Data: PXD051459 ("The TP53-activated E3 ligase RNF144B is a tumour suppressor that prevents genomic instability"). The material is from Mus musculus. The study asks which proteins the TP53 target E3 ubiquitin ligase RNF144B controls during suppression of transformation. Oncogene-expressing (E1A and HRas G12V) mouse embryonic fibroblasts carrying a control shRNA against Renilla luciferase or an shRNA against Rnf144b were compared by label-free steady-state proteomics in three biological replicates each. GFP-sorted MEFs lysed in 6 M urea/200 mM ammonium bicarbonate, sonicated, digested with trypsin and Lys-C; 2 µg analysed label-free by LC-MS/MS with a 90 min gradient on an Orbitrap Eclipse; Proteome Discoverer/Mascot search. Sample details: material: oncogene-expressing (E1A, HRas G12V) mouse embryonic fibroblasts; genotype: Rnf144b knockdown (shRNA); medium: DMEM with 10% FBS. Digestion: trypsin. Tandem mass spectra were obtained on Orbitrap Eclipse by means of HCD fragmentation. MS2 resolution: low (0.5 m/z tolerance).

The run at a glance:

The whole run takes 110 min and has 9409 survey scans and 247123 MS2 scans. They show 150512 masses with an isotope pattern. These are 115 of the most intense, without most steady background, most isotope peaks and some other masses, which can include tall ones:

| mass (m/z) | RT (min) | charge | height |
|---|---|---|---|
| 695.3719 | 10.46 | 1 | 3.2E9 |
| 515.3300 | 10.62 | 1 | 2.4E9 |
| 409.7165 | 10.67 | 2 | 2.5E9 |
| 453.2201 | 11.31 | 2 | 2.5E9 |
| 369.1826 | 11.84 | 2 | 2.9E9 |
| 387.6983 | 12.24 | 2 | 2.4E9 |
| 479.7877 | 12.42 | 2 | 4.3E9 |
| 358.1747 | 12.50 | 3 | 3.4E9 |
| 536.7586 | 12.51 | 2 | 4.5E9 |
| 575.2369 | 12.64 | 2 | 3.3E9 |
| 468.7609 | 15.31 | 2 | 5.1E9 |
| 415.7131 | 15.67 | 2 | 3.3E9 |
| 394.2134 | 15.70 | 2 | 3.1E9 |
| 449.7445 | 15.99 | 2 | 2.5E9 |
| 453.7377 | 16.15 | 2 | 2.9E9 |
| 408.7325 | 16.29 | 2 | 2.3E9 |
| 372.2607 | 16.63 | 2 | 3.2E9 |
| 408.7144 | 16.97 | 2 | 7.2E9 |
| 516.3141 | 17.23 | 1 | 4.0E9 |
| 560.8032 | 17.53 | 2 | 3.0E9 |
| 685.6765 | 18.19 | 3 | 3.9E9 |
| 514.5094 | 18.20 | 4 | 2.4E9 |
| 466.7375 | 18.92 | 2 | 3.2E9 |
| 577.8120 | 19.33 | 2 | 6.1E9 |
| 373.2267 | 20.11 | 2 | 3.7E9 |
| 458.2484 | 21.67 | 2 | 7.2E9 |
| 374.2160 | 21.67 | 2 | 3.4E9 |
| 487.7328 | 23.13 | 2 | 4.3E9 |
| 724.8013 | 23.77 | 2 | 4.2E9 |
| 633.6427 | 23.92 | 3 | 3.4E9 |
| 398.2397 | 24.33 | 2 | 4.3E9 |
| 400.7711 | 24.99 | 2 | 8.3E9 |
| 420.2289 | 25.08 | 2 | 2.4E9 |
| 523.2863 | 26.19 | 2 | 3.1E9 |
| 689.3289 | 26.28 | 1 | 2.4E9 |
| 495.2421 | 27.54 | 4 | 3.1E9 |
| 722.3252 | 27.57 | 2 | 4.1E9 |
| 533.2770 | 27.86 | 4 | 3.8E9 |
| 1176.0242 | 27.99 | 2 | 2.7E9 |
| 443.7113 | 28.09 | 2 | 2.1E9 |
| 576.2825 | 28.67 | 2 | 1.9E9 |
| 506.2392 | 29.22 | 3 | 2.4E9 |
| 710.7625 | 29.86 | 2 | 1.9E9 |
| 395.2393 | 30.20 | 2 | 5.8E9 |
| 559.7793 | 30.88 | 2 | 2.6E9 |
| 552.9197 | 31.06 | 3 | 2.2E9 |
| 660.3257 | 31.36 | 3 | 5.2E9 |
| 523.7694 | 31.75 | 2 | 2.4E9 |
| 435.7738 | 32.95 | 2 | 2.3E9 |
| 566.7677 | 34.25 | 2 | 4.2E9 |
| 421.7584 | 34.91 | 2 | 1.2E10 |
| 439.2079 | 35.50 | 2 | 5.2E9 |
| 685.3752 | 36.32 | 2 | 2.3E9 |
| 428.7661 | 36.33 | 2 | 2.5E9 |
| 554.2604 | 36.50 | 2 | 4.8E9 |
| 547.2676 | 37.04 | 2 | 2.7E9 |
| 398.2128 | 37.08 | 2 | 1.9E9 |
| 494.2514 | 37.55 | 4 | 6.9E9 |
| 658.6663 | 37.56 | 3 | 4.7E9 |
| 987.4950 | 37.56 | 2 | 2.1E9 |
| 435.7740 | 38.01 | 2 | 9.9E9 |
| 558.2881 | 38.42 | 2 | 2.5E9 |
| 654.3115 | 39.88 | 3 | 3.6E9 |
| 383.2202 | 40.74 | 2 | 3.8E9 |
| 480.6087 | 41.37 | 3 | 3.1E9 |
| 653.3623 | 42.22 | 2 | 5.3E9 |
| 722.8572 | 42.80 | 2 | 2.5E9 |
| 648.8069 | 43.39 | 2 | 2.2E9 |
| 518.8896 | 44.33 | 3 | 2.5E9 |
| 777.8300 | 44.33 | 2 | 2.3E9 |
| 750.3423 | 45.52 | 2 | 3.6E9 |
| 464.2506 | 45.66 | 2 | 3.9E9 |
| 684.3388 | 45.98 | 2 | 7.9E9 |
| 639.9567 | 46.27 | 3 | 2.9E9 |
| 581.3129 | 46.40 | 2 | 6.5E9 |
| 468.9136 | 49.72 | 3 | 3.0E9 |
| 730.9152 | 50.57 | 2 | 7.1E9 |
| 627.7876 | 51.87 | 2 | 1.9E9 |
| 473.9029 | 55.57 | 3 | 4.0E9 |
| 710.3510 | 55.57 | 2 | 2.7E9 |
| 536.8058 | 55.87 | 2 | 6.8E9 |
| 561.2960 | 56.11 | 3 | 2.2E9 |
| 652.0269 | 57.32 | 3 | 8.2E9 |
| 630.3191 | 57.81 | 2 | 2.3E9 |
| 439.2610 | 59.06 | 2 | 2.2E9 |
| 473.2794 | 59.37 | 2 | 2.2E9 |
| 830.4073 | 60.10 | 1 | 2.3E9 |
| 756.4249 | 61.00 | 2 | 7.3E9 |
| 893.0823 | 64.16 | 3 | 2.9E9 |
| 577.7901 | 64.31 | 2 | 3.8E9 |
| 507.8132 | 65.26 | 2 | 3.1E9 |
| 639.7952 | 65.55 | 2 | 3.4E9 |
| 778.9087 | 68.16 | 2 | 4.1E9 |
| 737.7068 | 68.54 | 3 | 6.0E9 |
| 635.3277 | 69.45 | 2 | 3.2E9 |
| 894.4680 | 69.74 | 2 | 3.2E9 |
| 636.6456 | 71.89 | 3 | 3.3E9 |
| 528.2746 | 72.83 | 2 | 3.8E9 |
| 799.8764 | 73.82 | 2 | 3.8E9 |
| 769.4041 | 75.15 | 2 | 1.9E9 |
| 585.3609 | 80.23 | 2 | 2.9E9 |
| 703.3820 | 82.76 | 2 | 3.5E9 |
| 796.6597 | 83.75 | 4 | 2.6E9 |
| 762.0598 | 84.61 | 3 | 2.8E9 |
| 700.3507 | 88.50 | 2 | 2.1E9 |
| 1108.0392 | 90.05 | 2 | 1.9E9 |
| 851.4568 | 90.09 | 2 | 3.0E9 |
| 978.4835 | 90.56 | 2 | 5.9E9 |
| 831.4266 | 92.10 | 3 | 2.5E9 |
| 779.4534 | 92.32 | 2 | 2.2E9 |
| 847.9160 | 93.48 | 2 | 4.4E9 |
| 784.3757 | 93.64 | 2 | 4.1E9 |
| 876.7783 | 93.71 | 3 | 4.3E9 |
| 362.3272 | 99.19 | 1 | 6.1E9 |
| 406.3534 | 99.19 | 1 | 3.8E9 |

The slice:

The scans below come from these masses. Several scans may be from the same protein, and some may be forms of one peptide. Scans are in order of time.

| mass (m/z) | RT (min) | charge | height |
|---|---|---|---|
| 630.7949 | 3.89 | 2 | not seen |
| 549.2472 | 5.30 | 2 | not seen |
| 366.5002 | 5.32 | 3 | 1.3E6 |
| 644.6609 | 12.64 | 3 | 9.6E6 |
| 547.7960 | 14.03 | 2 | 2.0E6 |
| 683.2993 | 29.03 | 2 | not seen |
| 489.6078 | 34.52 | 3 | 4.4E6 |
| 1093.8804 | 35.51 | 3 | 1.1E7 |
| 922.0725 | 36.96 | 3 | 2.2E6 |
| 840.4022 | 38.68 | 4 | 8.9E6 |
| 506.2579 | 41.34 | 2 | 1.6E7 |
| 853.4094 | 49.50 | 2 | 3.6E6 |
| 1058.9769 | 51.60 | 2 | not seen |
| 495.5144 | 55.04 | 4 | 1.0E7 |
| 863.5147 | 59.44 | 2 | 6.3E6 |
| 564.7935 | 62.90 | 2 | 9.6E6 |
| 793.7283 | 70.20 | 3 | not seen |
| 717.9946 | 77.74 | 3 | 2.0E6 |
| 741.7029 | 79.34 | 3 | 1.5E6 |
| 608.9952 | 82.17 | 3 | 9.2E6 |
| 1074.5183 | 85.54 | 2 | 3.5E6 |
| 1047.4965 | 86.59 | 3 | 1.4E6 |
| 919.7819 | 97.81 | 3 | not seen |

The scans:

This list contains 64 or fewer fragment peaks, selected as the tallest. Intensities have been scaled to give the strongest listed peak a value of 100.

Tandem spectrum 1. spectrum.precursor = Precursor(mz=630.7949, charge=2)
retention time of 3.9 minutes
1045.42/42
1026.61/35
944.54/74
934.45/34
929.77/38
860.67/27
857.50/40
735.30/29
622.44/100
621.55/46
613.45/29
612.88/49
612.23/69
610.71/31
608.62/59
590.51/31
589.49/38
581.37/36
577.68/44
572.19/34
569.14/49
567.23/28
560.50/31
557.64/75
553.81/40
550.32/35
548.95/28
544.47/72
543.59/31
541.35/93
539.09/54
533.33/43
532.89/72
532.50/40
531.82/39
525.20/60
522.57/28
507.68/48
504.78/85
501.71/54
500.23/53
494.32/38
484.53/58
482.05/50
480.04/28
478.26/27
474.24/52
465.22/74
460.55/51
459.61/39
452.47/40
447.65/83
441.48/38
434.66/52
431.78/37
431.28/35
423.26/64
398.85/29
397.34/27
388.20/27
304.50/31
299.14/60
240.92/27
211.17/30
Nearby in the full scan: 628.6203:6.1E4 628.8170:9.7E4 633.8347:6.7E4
Fragment matches: 541.35: y5, 944.54: y9, 299.14: b4-H2O, 621.55: prec-H2O++, 1045.42: y10, 857.50: y8, 567.23: y11++
Proposed peptide: GASTSDSNHASVK
Confidence in the match: good, 90%
Source protein: DLG associated protein 5 (Dlgap5, A0A0R4J0G7)

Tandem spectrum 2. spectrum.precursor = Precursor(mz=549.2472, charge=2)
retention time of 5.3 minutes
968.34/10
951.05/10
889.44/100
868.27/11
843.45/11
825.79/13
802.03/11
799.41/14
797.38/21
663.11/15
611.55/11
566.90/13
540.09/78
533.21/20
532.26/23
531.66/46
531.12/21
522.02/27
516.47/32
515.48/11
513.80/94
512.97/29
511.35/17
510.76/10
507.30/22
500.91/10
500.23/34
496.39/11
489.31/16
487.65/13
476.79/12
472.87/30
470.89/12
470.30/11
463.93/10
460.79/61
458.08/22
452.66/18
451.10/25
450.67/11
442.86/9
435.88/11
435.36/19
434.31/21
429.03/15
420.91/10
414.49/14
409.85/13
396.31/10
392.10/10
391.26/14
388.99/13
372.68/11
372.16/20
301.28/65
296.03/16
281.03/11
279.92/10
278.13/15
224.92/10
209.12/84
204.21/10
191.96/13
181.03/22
Fragment matches: 889.44: y9, 513.80: y10++, 209.12: b2, 540.09: prec-H2O++, 301.28: y3, 797.38: b8, 372.16: y4, 278.13: b3-H2O, 496.39: b5, 470.30: y5-NH3, 204.21: y2
Proposed peptide: AHSEADDAPGK
Confidence in the match: firm, 99%
Source protein: EGF domain-specific O-linked N-acetylglucosamine transferase (Eogt, Q8BYW9)

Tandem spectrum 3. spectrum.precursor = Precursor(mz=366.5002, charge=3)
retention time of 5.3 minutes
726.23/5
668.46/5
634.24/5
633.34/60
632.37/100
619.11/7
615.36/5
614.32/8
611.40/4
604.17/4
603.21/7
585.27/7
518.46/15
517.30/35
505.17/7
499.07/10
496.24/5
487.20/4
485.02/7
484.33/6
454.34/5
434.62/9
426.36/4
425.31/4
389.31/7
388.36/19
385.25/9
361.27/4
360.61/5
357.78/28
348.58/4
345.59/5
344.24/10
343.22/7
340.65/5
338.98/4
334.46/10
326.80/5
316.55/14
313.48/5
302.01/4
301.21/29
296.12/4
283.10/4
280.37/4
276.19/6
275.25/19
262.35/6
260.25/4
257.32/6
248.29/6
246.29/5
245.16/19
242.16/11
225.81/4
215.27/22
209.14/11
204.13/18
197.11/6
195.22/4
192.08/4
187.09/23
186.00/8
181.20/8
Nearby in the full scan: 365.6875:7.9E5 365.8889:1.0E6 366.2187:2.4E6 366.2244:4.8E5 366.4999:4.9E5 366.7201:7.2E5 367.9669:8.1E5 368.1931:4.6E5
Same neutral mass as scan 2, in a different charge state and at about the same time. The peaks in common include that scan's b2, b5, y2 and y3.
Fragment matches: 301.21: y3, 187.09: y2-NH3 or y4++, 204.13: y2, 209.14: b2, 726.23: b7, 496.24: b5, 425.31: b4, 487.20: y5, 611.40: b6, 296.12: b3
Proposed peptide: AHSEADDAPGK
Confidence in the match: firm, 99%
Source protein: EGF domain-specific O-linked N-acetylglucosamine transferase (Eogt, Q8BYW9)

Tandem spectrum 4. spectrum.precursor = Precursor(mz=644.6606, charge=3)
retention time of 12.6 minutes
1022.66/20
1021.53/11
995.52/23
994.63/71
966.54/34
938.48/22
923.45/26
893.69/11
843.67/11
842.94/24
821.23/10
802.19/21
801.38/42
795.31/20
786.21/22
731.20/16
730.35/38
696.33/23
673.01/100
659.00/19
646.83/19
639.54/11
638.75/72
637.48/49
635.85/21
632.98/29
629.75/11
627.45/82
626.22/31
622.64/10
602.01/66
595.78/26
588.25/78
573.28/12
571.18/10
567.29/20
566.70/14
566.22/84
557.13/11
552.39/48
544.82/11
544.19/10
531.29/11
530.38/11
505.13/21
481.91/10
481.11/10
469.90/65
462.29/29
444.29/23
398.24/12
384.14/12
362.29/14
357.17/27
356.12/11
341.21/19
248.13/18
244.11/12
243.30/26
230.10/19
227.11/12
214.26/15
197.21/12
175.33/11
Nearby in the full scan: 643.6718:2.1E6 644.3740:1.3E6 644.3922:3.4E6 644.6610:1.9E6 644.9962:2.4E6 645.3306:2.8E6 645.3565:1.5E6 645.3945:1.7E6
Fragment matches: 673.01: b13++, 566.22: b10++, 588.25: y5, 638.75: prec-H2O+++, 994.63: b9, 602.01: b11++, 469.90: y9++, 637.48: b12++, 801.38: y8, 730.35: y7, 462.29: b8++, 923.45: b8, 842.94: b16++, 995.52: b9 isotope, 696.33: b6, 938.48: y9, 786.21: b15++, 802.19: y8 isotope, 795.31: b7, 230.10: y2-H2O, 248.13: y2, 731.20: y7 isotope, 214.26: b2, 362.29: y3, 398.24: b7++, 893.69: b17++
Proposed peptide: GRPQQEVQAHAAAPENTK
Confidence in the match: firm, 99%
Source protein: DLG associated protein 5 (Dlgap5, A0A0R4J0G7)

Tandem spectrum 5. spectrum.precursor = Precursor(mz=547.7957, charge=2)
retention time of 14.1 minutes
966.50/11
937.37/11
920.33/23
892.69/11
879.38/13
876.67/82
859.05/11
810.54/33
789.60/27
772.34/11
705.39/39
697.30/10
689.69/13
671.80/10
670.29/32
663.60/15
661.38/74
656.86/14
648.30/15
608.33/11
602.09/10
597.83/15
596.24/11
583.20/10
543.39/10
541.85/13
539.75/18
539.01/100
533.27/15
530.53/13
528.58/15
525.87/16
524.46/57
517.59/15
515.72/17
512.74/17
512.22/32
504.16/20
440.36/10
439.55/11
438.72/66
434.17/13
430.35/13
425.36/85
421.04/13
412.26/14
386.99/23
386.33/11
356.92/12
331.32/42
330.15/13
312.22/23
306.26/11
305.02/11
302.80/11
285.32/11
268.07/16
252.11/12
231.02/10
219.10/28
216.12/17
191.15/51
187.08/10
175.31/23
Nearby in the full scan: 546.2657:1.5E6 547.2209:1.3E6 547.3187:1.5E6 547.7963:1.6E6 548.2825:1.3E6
Fragment matches: 539.01: prec-H2O++, 425.36: y3, 876.67: y7, 661.38: y5, 438.72: y7++, 524.46: y4, 191.15: a2, 331.32: y5++, 670.29: b6, 512.22: y8++, 219.10: b2, 789.60: y6, 175.31: y1, 312.22: y2, 434.17: b4, 306.26: b3
Proposed peptide: AFSQHVLHR
Confidence in the match: firm, 99%
Source protein: EGF domain-specific O-linked N-acetylglucosamine transferase (Eogt, Q8BYW9)

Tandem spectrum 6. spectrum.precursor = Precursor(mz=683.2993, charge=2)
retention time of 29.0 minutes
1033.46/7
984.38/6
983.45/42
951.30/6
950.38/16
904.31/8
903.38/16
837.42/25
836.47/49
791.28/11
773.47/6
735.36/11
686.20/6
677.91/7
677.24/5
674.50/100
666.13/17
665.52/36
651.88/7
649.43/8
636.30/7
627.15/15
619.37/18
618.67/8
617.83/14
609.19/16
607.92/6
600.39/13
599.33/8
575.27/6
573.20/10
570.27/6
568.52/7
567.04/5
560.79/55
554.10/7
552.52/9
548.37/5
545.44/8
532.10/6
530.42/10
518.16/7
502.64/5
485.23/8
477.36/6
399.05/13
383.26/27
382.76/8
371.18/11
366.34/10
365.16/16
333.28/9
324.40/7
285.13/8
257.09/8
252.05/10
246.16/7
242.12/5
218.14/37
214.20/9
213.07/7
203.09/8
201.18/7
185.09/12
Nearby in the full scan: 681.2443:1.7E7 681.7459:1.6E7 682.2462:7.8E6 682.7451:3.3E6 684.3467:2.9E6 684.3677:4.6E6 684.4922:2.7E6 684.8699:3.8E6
Fragment matches: 674.50: prec-H2O++, 560.79: y9++, 836.47: y7, 983.45: y8, 218.14: y2 or a2, 383.26: b3, 837.42: y7 isotope, 365.16: b3-H2O, 617.83: y10++, 735.36: y6, 791.28: b6, 333.28: y3, 1033.46: b8, 201.18: y2-NH3, 246.16: b2, 575.27: y5, 984.38: y8 isotope
Proposed peptide: MNHFTC(cam)LEDAK
Confidence in the match: firm, 99%
Source protein: Protein mono-ADP-ribosyltransferase PARP3 (Parp3, Q3ULW8)

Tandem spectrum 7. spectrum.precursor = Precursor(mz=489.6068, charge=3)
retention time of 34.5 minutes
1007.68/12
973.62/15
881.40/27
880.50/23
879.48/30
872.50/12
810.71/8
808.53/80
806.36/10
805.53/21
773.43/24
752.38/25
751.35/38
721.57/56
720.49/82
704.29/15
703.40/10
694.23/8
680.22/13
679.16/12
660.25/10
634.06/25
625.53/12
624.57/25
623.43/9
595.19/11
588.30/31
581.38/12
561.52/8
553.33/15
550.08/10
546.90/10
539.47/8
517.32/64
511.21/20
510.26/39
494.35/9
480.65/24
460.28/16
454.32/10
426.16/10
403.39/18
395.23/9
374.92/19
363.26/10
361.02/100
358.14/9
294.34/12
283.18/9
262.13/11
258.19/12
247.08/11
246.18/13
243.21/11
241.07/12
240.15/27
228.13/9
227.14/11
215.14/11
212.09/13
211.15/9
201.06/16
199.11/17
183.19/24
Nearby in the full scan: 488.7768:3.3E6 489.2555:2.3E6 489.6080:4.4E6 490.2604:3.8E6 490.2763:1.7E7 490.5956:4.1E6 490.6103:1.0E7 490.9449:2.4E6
Fragment matches: 361.02: y3, 808.53: b9, 517.32: y5, 751.35: b8, 588.30: y6, 879.48: b10, 634.06: y14++, 773.43: y9, 201.06: b2, 460.28: y4, 973.62: y11, 872.50: y10, 262.13: y2, 494.35: b5
Proposed peptide: SLVGHTVGGAAGVVSR
Confidence in the match: firm, 99%
Source protein: Intermembrane lipid transfer protein VPS13C (Vps13c, Q8BX70)

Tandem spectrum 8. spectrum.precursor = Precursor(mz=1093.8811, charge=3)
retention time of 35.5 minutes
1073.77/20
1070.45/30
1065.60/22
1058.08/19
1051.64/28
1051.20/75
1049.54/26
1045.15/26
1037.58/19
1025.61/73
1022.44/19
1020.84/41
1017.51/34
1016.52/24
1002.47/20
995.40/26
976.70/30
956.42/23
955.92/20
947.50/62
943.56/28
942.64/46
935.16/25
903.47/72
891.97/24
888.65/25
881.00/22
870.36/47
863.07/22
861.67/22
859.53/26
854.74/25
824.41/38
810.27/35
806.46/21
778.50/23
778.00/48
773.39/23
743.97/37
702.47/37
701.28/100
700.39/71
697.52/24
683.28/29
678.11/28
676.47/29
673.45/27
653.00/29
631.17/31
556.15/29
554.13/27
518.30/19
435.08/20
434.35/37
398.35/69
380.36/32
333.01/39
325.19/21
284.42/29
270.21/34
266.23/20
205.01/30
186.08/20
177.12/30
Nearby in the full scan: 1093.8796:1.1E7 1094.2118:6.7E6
Fragment matches: 701.28: y6, 903.47: y8, 778.00: y15++, 870.36: y17++, 333.01: b3, 702.47: y6 isotope, 205.01: b2, 976.70: y19++, 1070.45: b10, 177.12: a2, 683.28: y6-H2O, 1016.52: y9, 863.07: b16++
Proposed peptide: GFQPSRPTAQQEPDGKPASSPVIMASQTTHK via the M+1 peak
Confidence in the match: good, 90%
Source protein: Coatomer subunit beta' (Copb2, O55029)

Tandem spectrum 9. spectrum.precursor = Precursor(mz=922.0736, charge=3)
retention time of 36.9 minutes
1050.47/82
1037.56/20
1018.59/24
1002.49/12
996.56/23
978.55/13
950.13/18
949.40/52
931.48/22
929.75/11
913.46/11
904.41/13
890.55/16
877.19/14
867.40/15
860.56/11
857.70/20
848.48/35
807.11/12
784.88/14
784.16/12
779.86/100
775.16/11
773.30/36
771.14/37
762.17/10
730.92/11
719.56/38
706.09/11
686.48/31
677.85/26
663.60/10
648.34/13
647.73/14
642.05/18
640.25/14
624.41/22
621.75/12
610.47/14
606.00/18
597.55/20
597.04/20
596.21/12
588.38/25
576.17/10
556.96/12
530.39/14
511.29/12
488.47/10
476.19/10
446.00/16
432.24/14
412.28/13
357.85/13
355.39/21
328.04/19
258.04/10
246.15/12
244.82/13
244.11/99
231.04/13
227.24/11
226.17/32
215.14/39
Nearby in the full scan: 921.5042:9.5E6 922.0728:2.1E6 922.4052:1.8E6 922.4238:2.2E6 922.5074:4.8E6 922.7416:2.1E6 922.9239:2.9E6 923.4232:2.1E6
Fragment matches: 244.11: y2, 1050.47: y9, 949.40: y8, 215.14: a2, 719.56: y6, 848.48: y7, 226.17: y2-H2O, 686.48: b11++, 996.56: b8, 624.41: b5-H2O, 931.48: y8-H2O, 867.40: b7, 978.55: b8-H2O, 244.82: y4++, 648.34: y5, 488.47: y4
Proposed peptide: ELENRPQENTC(cam)ITETTEAC(cam)EDPK
Confidence in the match: firm, 99%
Source protein: DnaJ homolog subfamily C member 21 (Dnajc21, E9Q8D0)

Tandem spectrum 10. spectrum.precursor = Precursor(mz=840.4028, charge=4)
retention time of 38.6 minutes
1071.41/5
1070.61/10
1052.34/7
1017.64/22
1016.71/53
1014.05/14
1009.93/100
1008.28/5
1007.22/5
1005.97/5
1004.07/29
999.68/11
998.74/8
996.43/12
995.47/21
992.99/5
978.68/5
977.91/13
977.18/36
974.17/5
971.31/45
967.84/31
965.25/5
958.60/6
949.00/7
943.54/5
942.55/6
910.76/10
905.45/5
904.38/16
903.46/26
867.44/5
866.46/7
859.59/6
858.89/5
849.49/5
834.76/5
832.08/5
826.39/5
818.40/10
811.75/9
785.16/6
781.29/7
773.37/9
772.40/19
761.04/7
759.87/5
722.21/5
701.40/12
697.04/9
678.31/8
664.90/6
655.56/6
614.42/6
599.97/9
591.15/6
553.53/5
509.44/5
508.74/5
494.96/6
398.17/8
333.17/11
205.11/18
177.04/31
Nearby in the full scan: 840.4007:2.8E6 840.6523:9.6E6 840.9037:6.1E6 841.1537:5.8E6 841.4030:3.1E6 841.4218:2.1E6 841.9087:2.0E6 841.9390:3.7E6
Fragment matches: 1009.93: y28+++, 1016.71: y19++, 977.18: y27+++ or y28-H3PO4+++, 177.04: a2, 967.84: y18++, 903.46: y8, 772.40: y7, 205.11: b2, 904.38: y8 isotope, 701.40: y6, 333.17: b3, 910.76: y17++, 1070.61: b10, 599.97: b11++, 773.37: y7 isotope, 678.31: y19+++, 614.42: y5, 942.55: b9, 508.74: y9++
Proposed peptide: GFQPSRPTAQQEPDGKPASS(ph)PVIMASQTTHK
Confidence in the match: fair, 70%
Other contenders: GFQPSRPTAQQEPDGKPAS(ph)SPVIMASQTTHK [speculative, 20%]
Source protein: Coatomer subunit beta' (Copb2, O55029)

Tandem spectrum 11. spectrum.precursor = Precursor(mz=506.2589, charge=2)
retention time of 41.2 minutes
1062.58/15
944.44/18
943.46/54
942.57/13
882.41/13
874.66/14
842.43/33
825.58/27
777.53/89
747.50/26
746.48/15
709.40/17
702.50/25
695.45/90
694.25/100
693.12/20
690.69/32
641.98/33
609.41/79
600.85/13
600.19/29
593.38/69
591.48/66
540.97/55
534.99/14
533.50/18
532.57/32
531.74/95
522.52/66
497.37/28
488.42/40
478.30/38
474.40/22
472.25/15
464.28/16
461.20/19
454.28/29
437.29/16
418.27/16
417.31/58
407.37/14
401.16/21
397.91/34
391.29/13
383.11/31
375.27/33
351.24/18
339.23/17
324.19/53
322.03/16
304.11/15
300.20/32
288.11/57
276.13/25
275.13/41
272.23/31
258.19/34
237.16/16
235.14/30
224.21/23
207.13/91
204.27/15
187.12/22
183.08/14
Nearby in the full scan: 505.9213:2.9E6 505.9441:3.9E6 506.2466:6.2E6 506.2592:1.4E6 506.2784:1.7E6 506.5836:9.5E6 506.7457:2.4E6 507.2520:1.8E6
Fragment matches: 207.13: a2, 777.53: y7, 591.48: y5, 478.30: y4, 690.69: y6, 235.14: b2, 497.37: prec-H2O++, 322.03: b3, 304.11: y2 or b3-H2O, 391.29: y3
Proposed peptide: SFSVLSSER
Confidence in the match: firm, 99%
Source protein: DLG associated protein 5 (Dlgap5, A0A0R4J0G7)

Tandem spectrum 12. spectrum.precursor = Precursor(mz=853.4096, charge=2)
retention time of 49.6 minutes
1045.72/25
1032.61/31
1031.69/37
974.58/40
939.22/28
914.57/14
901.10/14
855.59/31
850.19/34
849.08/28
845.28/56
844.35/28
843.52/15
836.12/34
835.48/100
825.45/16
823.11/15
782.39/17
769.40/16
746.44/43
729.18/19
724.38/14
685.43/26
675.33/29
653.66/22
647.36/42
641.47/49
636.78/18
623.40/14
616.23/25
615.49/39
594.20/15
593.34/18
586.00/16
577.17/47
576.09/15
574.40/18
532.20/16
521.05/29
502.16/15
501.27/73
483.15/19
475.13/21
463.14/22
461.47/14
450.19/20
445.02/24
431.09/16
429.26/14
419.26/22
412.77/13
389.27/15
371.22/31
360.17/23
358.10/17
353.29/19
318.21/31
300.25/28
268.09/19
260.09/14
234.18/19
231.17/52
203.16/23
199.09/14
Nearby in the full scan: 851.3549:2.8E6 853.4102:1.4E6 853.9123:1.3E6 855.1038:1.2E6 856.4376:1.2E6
Fragment matches: 231.17: b2, 746.44: y7, 974.58: y9, 1031.69: b10, 1032.61: b10 isotope, 318.21: b3, 675.33: y6, 300.25: b3-H2O, 1045.72: y10, 360.17: y3, 203.16: a2, 475.13: y4, 574.40: y5, 532.20: b5, 843.52: b8-H2O, 389.27: a4
Proposed peptide: TESVDEAEVATVDNVK
Confidence in the match: firm, 99%
Source protein: FIGNL1-interacting regulator of recombination and mitosis (Firrm, Q3TQQ9)

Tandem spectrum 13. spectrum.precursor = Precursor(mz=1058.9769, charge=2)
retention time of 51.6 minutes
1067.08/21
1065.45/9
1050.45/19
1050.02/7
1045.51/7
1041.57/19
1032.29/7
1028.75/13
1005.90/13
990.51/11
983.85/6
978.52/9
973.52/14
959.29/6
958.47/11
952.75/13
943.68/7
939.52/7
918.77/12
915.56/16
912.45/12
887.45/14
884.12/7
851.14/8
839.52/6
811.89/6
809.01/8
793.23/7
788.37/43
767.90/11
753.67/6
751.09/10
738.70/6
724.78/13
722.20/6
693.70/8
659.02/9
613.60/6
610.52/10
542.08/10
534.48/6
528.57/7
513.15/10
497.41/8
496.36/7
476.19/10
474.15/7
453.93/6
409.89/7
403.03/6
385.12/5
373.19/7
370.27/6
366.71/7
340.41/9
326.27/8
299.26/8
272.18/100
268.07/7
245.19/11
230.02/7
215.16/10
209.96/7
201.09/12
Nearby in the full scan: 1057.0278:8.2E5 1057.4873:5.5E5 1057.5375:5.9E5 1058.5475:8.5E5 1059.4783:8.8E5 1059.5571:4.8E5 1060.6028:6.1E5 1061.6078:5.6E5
Fragment matches: 272.18: y2, 788.37: y7, 915.56: b9, 887.45: y8, 958.47: y9, 1050.02: prec-H2O++, 370.27: y3-NH3, 959.29: y9 isotope
Proposed peptide: LAISTDGEQDEAVPC(cam)SGDPR
Confidence in the match: good, 90%
Source protein: Microtubule-associated serine/threonine-protein kinase 4 (Mast4, Q811L6)

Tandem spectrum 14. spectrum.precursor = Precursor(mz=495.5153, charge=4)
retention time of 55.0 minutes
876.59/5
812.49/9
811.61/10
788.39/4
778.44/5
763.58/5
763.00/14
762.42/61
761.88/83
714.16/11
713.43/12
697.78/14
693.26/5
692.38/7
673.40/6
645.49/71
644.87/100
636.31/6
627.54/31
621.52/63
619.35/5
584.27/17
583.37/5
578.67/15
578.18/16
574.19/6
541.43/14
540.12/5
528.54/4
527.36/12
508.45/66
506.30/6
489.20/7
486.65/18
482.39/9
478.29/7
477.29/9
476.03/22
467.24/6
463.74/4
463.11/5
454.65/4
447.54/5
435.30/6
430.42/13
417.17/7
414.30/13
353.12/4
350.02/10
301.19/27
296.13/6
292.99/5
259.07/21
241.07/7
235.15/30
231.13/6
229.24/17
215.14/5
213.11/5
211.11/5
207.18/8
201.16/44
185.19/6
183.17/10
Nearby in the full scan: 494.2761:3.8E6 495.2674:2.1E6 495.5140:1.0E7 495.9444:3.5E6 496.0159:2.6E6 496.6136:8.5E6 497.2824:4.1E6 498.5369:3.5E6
Fragment matches: 761.88: y12++, 508.45: y12+++ or b9++, 201.16: a2, 627.54: y15+++, 476.03: y11+++, 229.24: b2 or b4++, 541.43: y13+++, 713.43: y11++, 811.61: y13++, 482.39: y7++, 692.38: y5, 673.40: b6-H2O, 211.11: b2-H2O, 788.39: b7
Proposed peptide: VEEVPHPLDRDYQLLR
Confidence in the match: firm, 99%
Source protein: Protein mono-ADP-ribosyltransferase PARP3 (Parp3, Q3ULW8)

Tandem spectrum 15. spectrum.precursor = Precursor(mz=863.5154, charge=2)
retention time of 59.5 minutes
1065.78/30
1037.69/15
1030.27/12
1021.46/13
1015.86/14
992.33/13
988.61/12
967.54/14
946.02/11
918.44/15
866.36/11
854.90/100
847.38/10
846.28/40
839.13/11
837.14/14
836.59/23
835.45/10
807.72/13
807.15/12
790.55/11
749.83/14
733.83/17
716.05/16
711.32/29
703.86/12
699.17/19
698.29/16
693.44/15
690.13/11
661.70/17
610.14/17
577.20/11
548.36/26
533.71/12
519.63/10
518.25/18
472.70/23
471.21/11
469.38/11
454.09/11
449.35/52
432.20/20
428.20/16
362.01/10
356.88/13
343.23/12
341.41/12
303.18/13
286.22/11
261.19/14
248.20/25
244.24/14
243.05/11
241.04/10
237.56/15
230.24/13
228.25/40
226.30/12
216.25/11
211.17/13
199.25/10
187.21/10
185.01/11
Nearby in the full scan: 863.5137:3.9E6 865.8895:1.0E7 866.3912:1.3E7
Fragment matches: 854.90: prec-H2O++, 449.35: y4, 228.25: b2, 1065.78: b10, 548.36: y5, 248.20: y2, 693.44: b6-H2O or y13++, 918.44: y9, 1015.86: y10, 230.24: y2-H2O, 211.17: b2-NH3, 341.41: b3, 807.15: y15++, 790.55: b7-H2O
Proposed peptide: LNILTRPSGILVSNTK
Confidence in the match: firm, 99%
Source protein: Zinc finger CCHC domain-containing protein 8 (Zcchc8, Q9CYA6)

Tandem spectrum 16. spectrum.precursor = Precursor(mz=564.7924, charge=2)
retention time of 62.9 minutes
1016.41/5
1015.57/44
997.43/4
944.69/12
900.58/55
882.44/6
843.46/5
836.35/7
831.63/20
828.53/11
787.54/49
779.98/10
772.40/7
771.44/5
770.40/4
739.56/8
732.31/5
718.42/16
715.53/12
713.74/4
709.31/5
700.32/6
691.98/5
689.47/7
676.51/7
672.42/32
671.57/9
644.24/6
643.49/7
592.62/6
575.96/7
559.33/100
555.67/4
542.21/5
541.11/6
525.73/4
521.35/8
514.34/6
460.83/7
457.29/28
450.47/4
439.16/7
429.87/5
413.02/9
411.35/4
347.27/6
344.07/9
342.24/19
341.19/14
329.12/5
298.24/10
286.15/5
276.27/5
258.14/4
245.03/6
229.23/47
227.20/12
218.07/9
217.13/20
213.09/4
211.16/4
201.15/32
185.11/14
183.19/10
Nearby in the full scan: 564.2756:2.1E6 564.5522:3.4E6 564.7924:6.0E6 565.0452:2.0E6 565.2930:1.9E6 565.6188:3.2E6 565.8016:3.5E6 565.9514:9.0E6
Fragment matches: 559.33: y5, 900.58: y8, 787.54: y7, 229.23: b2, 1015.57: y9, 201.15: a2, 672.42: y6, 457.29: b4, 342.24: b3, 882.44: y8-H2O, 347.27: y3, 1016.41: y9 isotope, 211.16: b2-H2O, 770.40: y7-NH3
Proposed peptide: LDLDIPDEAK
Confidence in the match: firm, 99%
Source protein: DLG associated protein 5 (Dlgap5, A0A0R4J0G7)

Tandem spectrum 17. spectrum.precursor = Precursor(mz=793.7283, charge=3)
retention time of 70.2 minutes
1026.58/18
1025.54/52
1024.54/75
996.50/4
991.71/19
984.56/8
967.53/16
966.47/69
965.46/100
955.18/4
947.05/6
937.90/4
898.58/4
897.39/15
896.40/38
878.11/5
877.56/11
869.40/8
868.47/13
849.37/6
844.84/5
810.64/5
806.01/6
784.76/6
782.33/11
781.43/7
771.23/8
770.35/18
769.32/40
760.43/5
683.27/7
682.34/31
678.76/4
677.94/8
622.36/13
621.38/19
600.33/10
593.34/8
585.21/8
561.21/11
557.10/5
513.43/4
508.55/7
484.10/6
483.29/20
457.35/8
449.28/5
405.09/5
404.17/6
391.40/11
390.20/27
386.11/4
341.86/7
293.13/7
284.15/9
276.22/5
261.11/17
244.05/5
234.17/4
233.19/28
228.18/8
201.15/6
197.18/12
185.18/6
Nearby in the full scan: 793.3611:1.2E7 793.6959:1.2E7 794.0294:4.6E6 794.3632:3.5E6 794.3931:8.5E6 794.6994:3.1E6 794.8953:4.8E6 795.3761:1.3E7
Fragment matches: no assignments
Proposed peptide: not identified

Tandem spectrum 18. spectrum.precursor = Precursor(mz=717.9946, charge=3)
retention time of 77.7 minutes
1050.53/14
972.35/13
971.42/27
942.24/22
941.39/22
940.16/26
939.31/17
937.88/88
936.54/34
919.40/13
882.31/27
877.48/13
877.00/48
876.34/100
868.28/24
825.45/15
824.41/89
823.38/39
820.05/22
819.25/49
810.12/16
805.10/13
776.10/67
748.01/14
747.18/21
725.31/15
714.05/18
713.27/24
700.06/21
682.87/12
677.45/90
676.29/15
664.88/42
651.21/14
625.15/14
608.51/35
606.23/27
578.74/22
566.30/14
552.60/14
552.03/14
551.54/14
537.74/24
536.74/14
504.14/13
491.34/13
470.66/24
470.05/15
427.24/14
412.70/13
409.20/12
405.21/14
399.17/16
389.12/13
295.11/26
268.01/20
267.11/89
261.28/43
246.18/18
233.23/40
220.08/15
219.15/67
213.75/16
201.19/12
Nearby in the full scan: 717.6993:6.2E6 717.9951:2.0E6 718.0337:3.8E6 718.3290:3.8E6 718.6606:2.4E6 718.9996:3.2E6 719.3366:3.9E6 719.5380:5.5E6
Fragment matches: 677.45: y6, 824.41: y7, 664.88: b11++, 608.51: b10++, 606.23: y5, 939.31: b8 or b16++, 825.45: y7 isotope, 1050.53: y9, 552.03: b9++, 491.34: y4
Proposed peptide: DPNDHTVC(cam)YLLFAN(deam)QSEK
Confidence in the match: good, 85%
Other contenders: something unlisted [speculative, 15%]
Source protein: NADH-cytochrome b5 reductase 3 (Cyb5r3, Q9DCN2)

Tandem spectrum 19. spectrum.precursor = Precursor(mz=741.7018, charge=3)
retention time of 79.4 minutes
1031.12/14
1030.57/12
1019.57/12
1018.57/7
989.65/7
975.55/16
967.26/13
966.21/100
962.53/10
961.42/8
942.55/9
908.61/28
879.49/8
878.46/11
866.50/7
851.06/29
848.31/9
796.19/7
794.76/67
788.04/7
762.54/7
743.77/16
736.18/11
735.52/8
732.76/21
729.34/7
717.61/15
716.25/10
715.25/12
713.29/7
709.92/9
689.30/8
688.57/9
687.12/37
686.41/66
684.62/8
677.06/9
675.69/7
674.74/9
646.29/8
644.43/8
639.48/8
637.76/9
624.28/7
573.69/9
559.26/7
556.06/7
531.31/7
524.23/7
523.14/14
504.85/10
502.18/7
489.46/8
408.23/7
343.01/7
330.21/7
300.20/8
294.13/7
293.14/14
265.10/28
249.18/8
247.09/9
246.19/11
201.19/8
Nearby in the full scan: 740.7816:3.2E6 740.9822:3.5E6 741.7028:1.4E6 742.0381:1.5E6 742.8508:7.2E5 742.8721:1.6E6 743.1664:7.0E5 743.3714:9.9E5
Fragment matches: 966.21: y17++, 794.76: y14++, 686.41: y12++, 851.06: y15++, 908.61: y16++, 265.10: a2, 743.77: y13++, 293.14: b2, 523.14: b4, 1030.57: y18++, 573.69: y10++, 637.76: y11++, 989.65: y9, 408.23: b3
Proposed peptide: YEDDITDPERPLSFGVTLR
Confidence in the match: firm, 99%
Source protein: Intermembrane lipid transfer protein VPS13C (Vps13c, Q8BX70)

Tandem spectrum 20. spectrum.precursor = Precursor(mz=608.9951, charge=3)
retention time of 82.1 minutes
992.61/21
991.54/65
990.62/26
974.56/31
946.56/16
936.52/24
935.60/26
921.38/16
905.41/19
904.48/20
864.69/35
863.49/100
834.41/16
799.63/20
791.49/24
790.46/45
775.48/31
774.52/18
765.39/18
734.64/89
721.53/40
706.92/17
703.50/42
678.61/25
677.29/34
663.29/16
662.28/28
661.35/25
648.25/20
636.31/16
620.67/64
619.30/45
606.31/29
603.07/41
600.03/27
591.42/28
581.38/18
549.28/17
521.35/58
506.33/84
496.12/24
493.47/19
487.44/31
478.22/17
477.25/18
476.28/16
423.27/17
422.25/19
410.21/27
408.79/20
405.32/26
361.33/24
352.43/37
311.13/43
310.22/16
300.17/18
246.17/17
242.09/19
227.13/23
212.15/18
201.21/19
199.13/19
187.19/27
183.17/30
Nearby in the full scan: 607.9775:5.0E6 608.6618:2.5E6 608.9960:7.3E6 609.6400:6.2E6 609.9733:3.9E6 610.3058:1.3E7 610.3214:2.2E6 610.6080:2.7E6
Fragment matches: 863.49: y7, 734.64: y6, 506.33: y4, 991.54: y8, 521.35: b5, 619.30: y5, 703.50: b7-H2O, 603.07: prec-H2O+++, 721.53: b7, 183.17: a2, 405.32: y3, 992.61: y8 isotope, 408.79: b8-H2O++, 422.25: b4, 310.22: y5++
Proposed peptide: PLPNVVTLQEDITTER
Confidence in the match: firm, 99%
Source protein: pre-rRNA 2'-O-ribose RNA methyltransferase FTSJ3 (Ftsj3, Q9DBE9)

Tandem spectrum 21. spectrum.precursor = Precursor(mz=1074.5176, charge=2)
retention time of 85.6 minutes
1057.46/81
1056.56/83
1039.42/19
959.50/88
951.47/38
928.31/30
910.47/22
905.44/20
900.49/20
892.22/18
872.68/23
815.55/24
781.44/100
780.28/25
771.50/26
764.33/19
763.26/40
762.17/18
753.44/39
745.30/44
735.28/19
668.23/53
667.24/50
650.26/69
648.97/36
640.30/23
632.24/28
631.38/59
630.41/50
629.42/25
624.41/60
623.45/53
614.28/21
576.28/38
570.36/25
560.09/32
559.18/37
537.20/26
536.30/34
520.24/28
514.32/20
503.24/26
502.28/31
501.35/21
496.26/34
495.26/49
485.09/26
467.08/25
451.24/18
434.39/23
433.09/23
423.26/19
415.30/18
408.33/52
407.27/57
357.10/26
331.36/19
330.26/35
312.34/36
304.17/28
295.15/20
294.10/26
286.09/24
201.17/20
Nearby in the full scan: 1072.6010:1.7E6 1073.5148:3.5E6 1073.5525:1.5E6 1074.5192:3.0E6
Fragment matches: 624.41: y11++, 630.41: y6, 745.30: y7, 753.44: b7-H2O, 559.18: y5, 330.26: b3, 771.50: b7, 640.30: b6-H2O, 905.44: y8, 201.17: a2, 900.49: b8, 415.30: a4
Proposed peptide: EVTLQSLEENVC(cam)DAPSLSR via the M+1 peak
Confidence in the match: firm, 98%
Source protein: Microtubule-associated serine/threonine-protein kinase 4 (Mast4, Q811L6)

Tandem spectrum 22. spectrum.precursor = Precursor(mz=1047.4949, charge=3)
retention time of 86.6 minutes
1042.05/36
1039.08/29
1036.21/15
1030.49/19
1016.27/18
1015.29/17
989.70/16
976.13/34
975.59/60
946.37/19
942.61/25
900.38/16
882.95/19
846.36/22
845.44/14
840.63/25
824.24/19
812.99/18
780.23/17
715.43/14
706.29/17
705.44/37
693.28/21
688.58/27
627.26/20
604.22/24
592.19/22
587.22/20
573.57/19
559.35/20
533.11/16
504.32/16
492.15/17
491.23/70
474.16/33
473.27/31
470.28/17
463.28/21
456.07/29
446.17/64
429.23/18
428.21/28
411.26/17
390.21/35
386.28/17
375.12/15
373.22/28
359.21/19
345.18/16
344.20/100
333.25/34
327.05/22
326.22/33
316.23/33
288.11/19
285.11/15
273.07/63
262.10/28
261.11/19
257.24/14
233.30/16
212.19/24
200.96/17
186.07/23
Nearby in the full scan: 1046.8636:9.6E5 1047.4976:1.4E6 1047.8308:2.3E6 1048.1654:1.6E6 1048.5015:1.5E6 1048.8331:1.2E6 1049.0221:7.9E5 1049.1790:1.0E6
Fragment matches: 344.20: b4, 491.23: y4 or b5, 273.07: b3, 975.59: y16++, 705.44: b7, 390.21: y3, 473.27: y4-H2O or b5-H2O, 262.10: y2, 604.22: b6, 592.19: y5, 693.28: y6, 882.95: y15++, 706.29: b7 isotope
Proposed peptide: SANAFLTPNC(cam)DWNQLRPEVFSTTTQDK
Confidence in the match: firm, 99%
Source protein: DLG associated protein 5 (Dlgap5, A0A0R4J0G7)

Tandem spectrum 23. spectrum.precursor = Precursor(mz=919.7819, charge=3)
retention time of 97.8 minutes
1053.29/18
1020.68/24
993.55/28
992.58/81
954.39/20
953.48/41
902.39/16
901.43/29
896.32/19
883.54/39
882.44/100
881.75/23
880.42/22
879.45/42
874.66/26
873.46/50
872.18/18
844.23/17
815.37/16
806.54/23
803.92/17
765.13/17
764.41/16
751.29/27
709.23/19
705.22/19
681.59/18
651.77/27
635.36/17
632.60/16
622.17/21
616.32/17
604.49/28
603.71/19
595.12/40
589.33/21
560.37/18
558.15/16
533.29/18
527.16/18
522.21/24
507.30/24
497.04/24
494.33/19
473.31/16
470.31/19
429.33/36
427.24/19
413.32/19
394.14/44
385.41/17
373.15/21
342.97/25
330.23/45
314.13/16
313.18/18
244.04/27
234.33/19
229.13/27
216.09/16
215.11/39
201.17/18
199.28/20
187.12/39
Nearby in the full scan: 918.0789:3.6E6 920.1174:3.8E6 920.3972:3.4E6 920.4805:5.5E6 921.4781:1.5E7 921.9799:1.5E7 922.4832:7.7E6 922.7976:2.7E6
Fragment matches: 882.44: y7, 992.58: b9, 394.14: y3, 879.45: b8, 993.55: b9 isotope, 751.29: y6, 522.21: b5, 507.30: y4, 497.04: b9++, 880.42: b8 isotope, 622.17: y5, 234.33: y2, 635.36: b6, 764.41: b7
Proposed peptide: AAEHILEDLITIDVENVMEDIC(cam)SK
Confidence in the match: firm, 99%
Source protein: Nuclear pore complex protein Nup160 (Nup160, Q9Z0W3)

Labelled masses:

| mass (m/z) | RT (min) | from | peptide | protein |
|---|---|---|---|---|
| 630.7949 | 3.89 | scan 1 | GASTSDSNHASVK | Dlgap5 |
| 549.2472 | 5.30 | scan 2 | AHSEADDAPGK | Eogt |
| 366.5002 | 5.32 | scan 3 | AHSEADDAPGK | Eogt |
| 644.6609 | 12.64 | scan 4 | GRPQQEVQAHAAAPENTK | Dlgap5 |
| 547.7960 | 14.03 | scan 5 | AFSQHVLHR | Eogt |
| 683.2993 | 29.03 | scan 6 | MNHFTC(cam)LEDAK | Parp3 |
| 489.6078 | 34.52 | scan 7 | SLVGHTVGGAAGVVSR | Vps13c |
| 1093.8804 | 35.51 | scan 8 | GFQPSRPTAQQEPDGKPASSPVIMASQTTHK via the M+1 peak | Copb2 |
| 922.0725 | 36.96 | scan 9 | ELENRPQENTC(cam)ITETTEAC(cam)EDPK | Dnajc21 |
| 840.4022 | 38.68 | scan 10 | GFQPSRPTAQQEPDGKPASS(ph)PVIMASQTTHK (site uncertain) | Copb2 |
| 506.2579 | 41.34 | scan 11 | SFSVLSSER | Dlgap5 |
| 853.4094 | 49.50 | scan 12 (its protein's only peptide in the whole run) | TESVDEAEVATVDNVK | Firrm (rests on one peptide) |
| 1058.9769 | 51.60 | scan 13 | LAISTDGEQDEAVPC(cam)SGDPR | Mast4 |
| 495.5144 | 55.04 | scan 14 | VEEVPHPLDRDYQLLR | Parp3 |
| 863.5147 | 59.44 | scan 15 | LNILTRPSGILVSNTK | Zcchc8 |
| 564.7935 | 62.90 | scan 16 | LDLDIPDEAK | Dlgap5 |
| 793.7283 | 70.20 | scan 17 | unknown | - |
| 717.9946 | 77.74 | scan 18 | DPNDHTVC(cam)YLLFAN(deam)QSEK | Cyb5r3 |
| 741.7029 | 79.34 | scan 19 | YEDDITDPERPLSFGVTLR | Vps13c |
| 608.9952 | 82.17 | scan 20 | PLPNVVTLQEDITTER | Ftsj3 |
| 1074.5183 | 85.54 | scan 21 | EVTLQSLEENVC(cam)DAPSLSR via the M+1 peak | Mast4 |
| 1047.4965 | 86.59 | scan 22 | SANAFLTPNC(cam)DWNQLRPEVFSTTTQDK | Dlgap5 |
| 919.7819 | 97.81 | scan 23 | AAEHILEDLITIDVENVMEDIC(cam)SK | Nup160 |

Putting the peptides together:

- Scans 1, 4, 11, 16 and 22: 5 peptides of DLG associated protein 5 (Dlgap5, A0A0R4J0G7). These scans cover residues 331-357, 383-395, 439-448, 565-582 and 602-610 of its 808 residues.
- Scans 2, 3 and 5: 2 peptides of EGF domain-specific O-linked N-acetylglucosamine transferase (Eogt, Q8BYW9). These scans cover residues 22-32 and 344-352 of its 527 residues.
- Scans 6 and 14: 2 peptides of Protein mono-ADP-ribosyltransferase PARP3 (Parp3, Q3ULW8). These scans cover residues 109-119 and 308-323 of its 533 residues.
- Scans 7 and 19: 2 peptides of Intermembrane lipid transfer protein VPS13C (Vps13c, Q8BX70). These scans cover residues 205-223 and 3460-3475 of its 3748 residues.
- Scans 13 and 21: 2 peptides of Microtubule-associated serine/threonine-protein kinase 4 (Mast4, Q811L6). These scans cover residues 977-996 and 1481-1499 of its 2618 residues.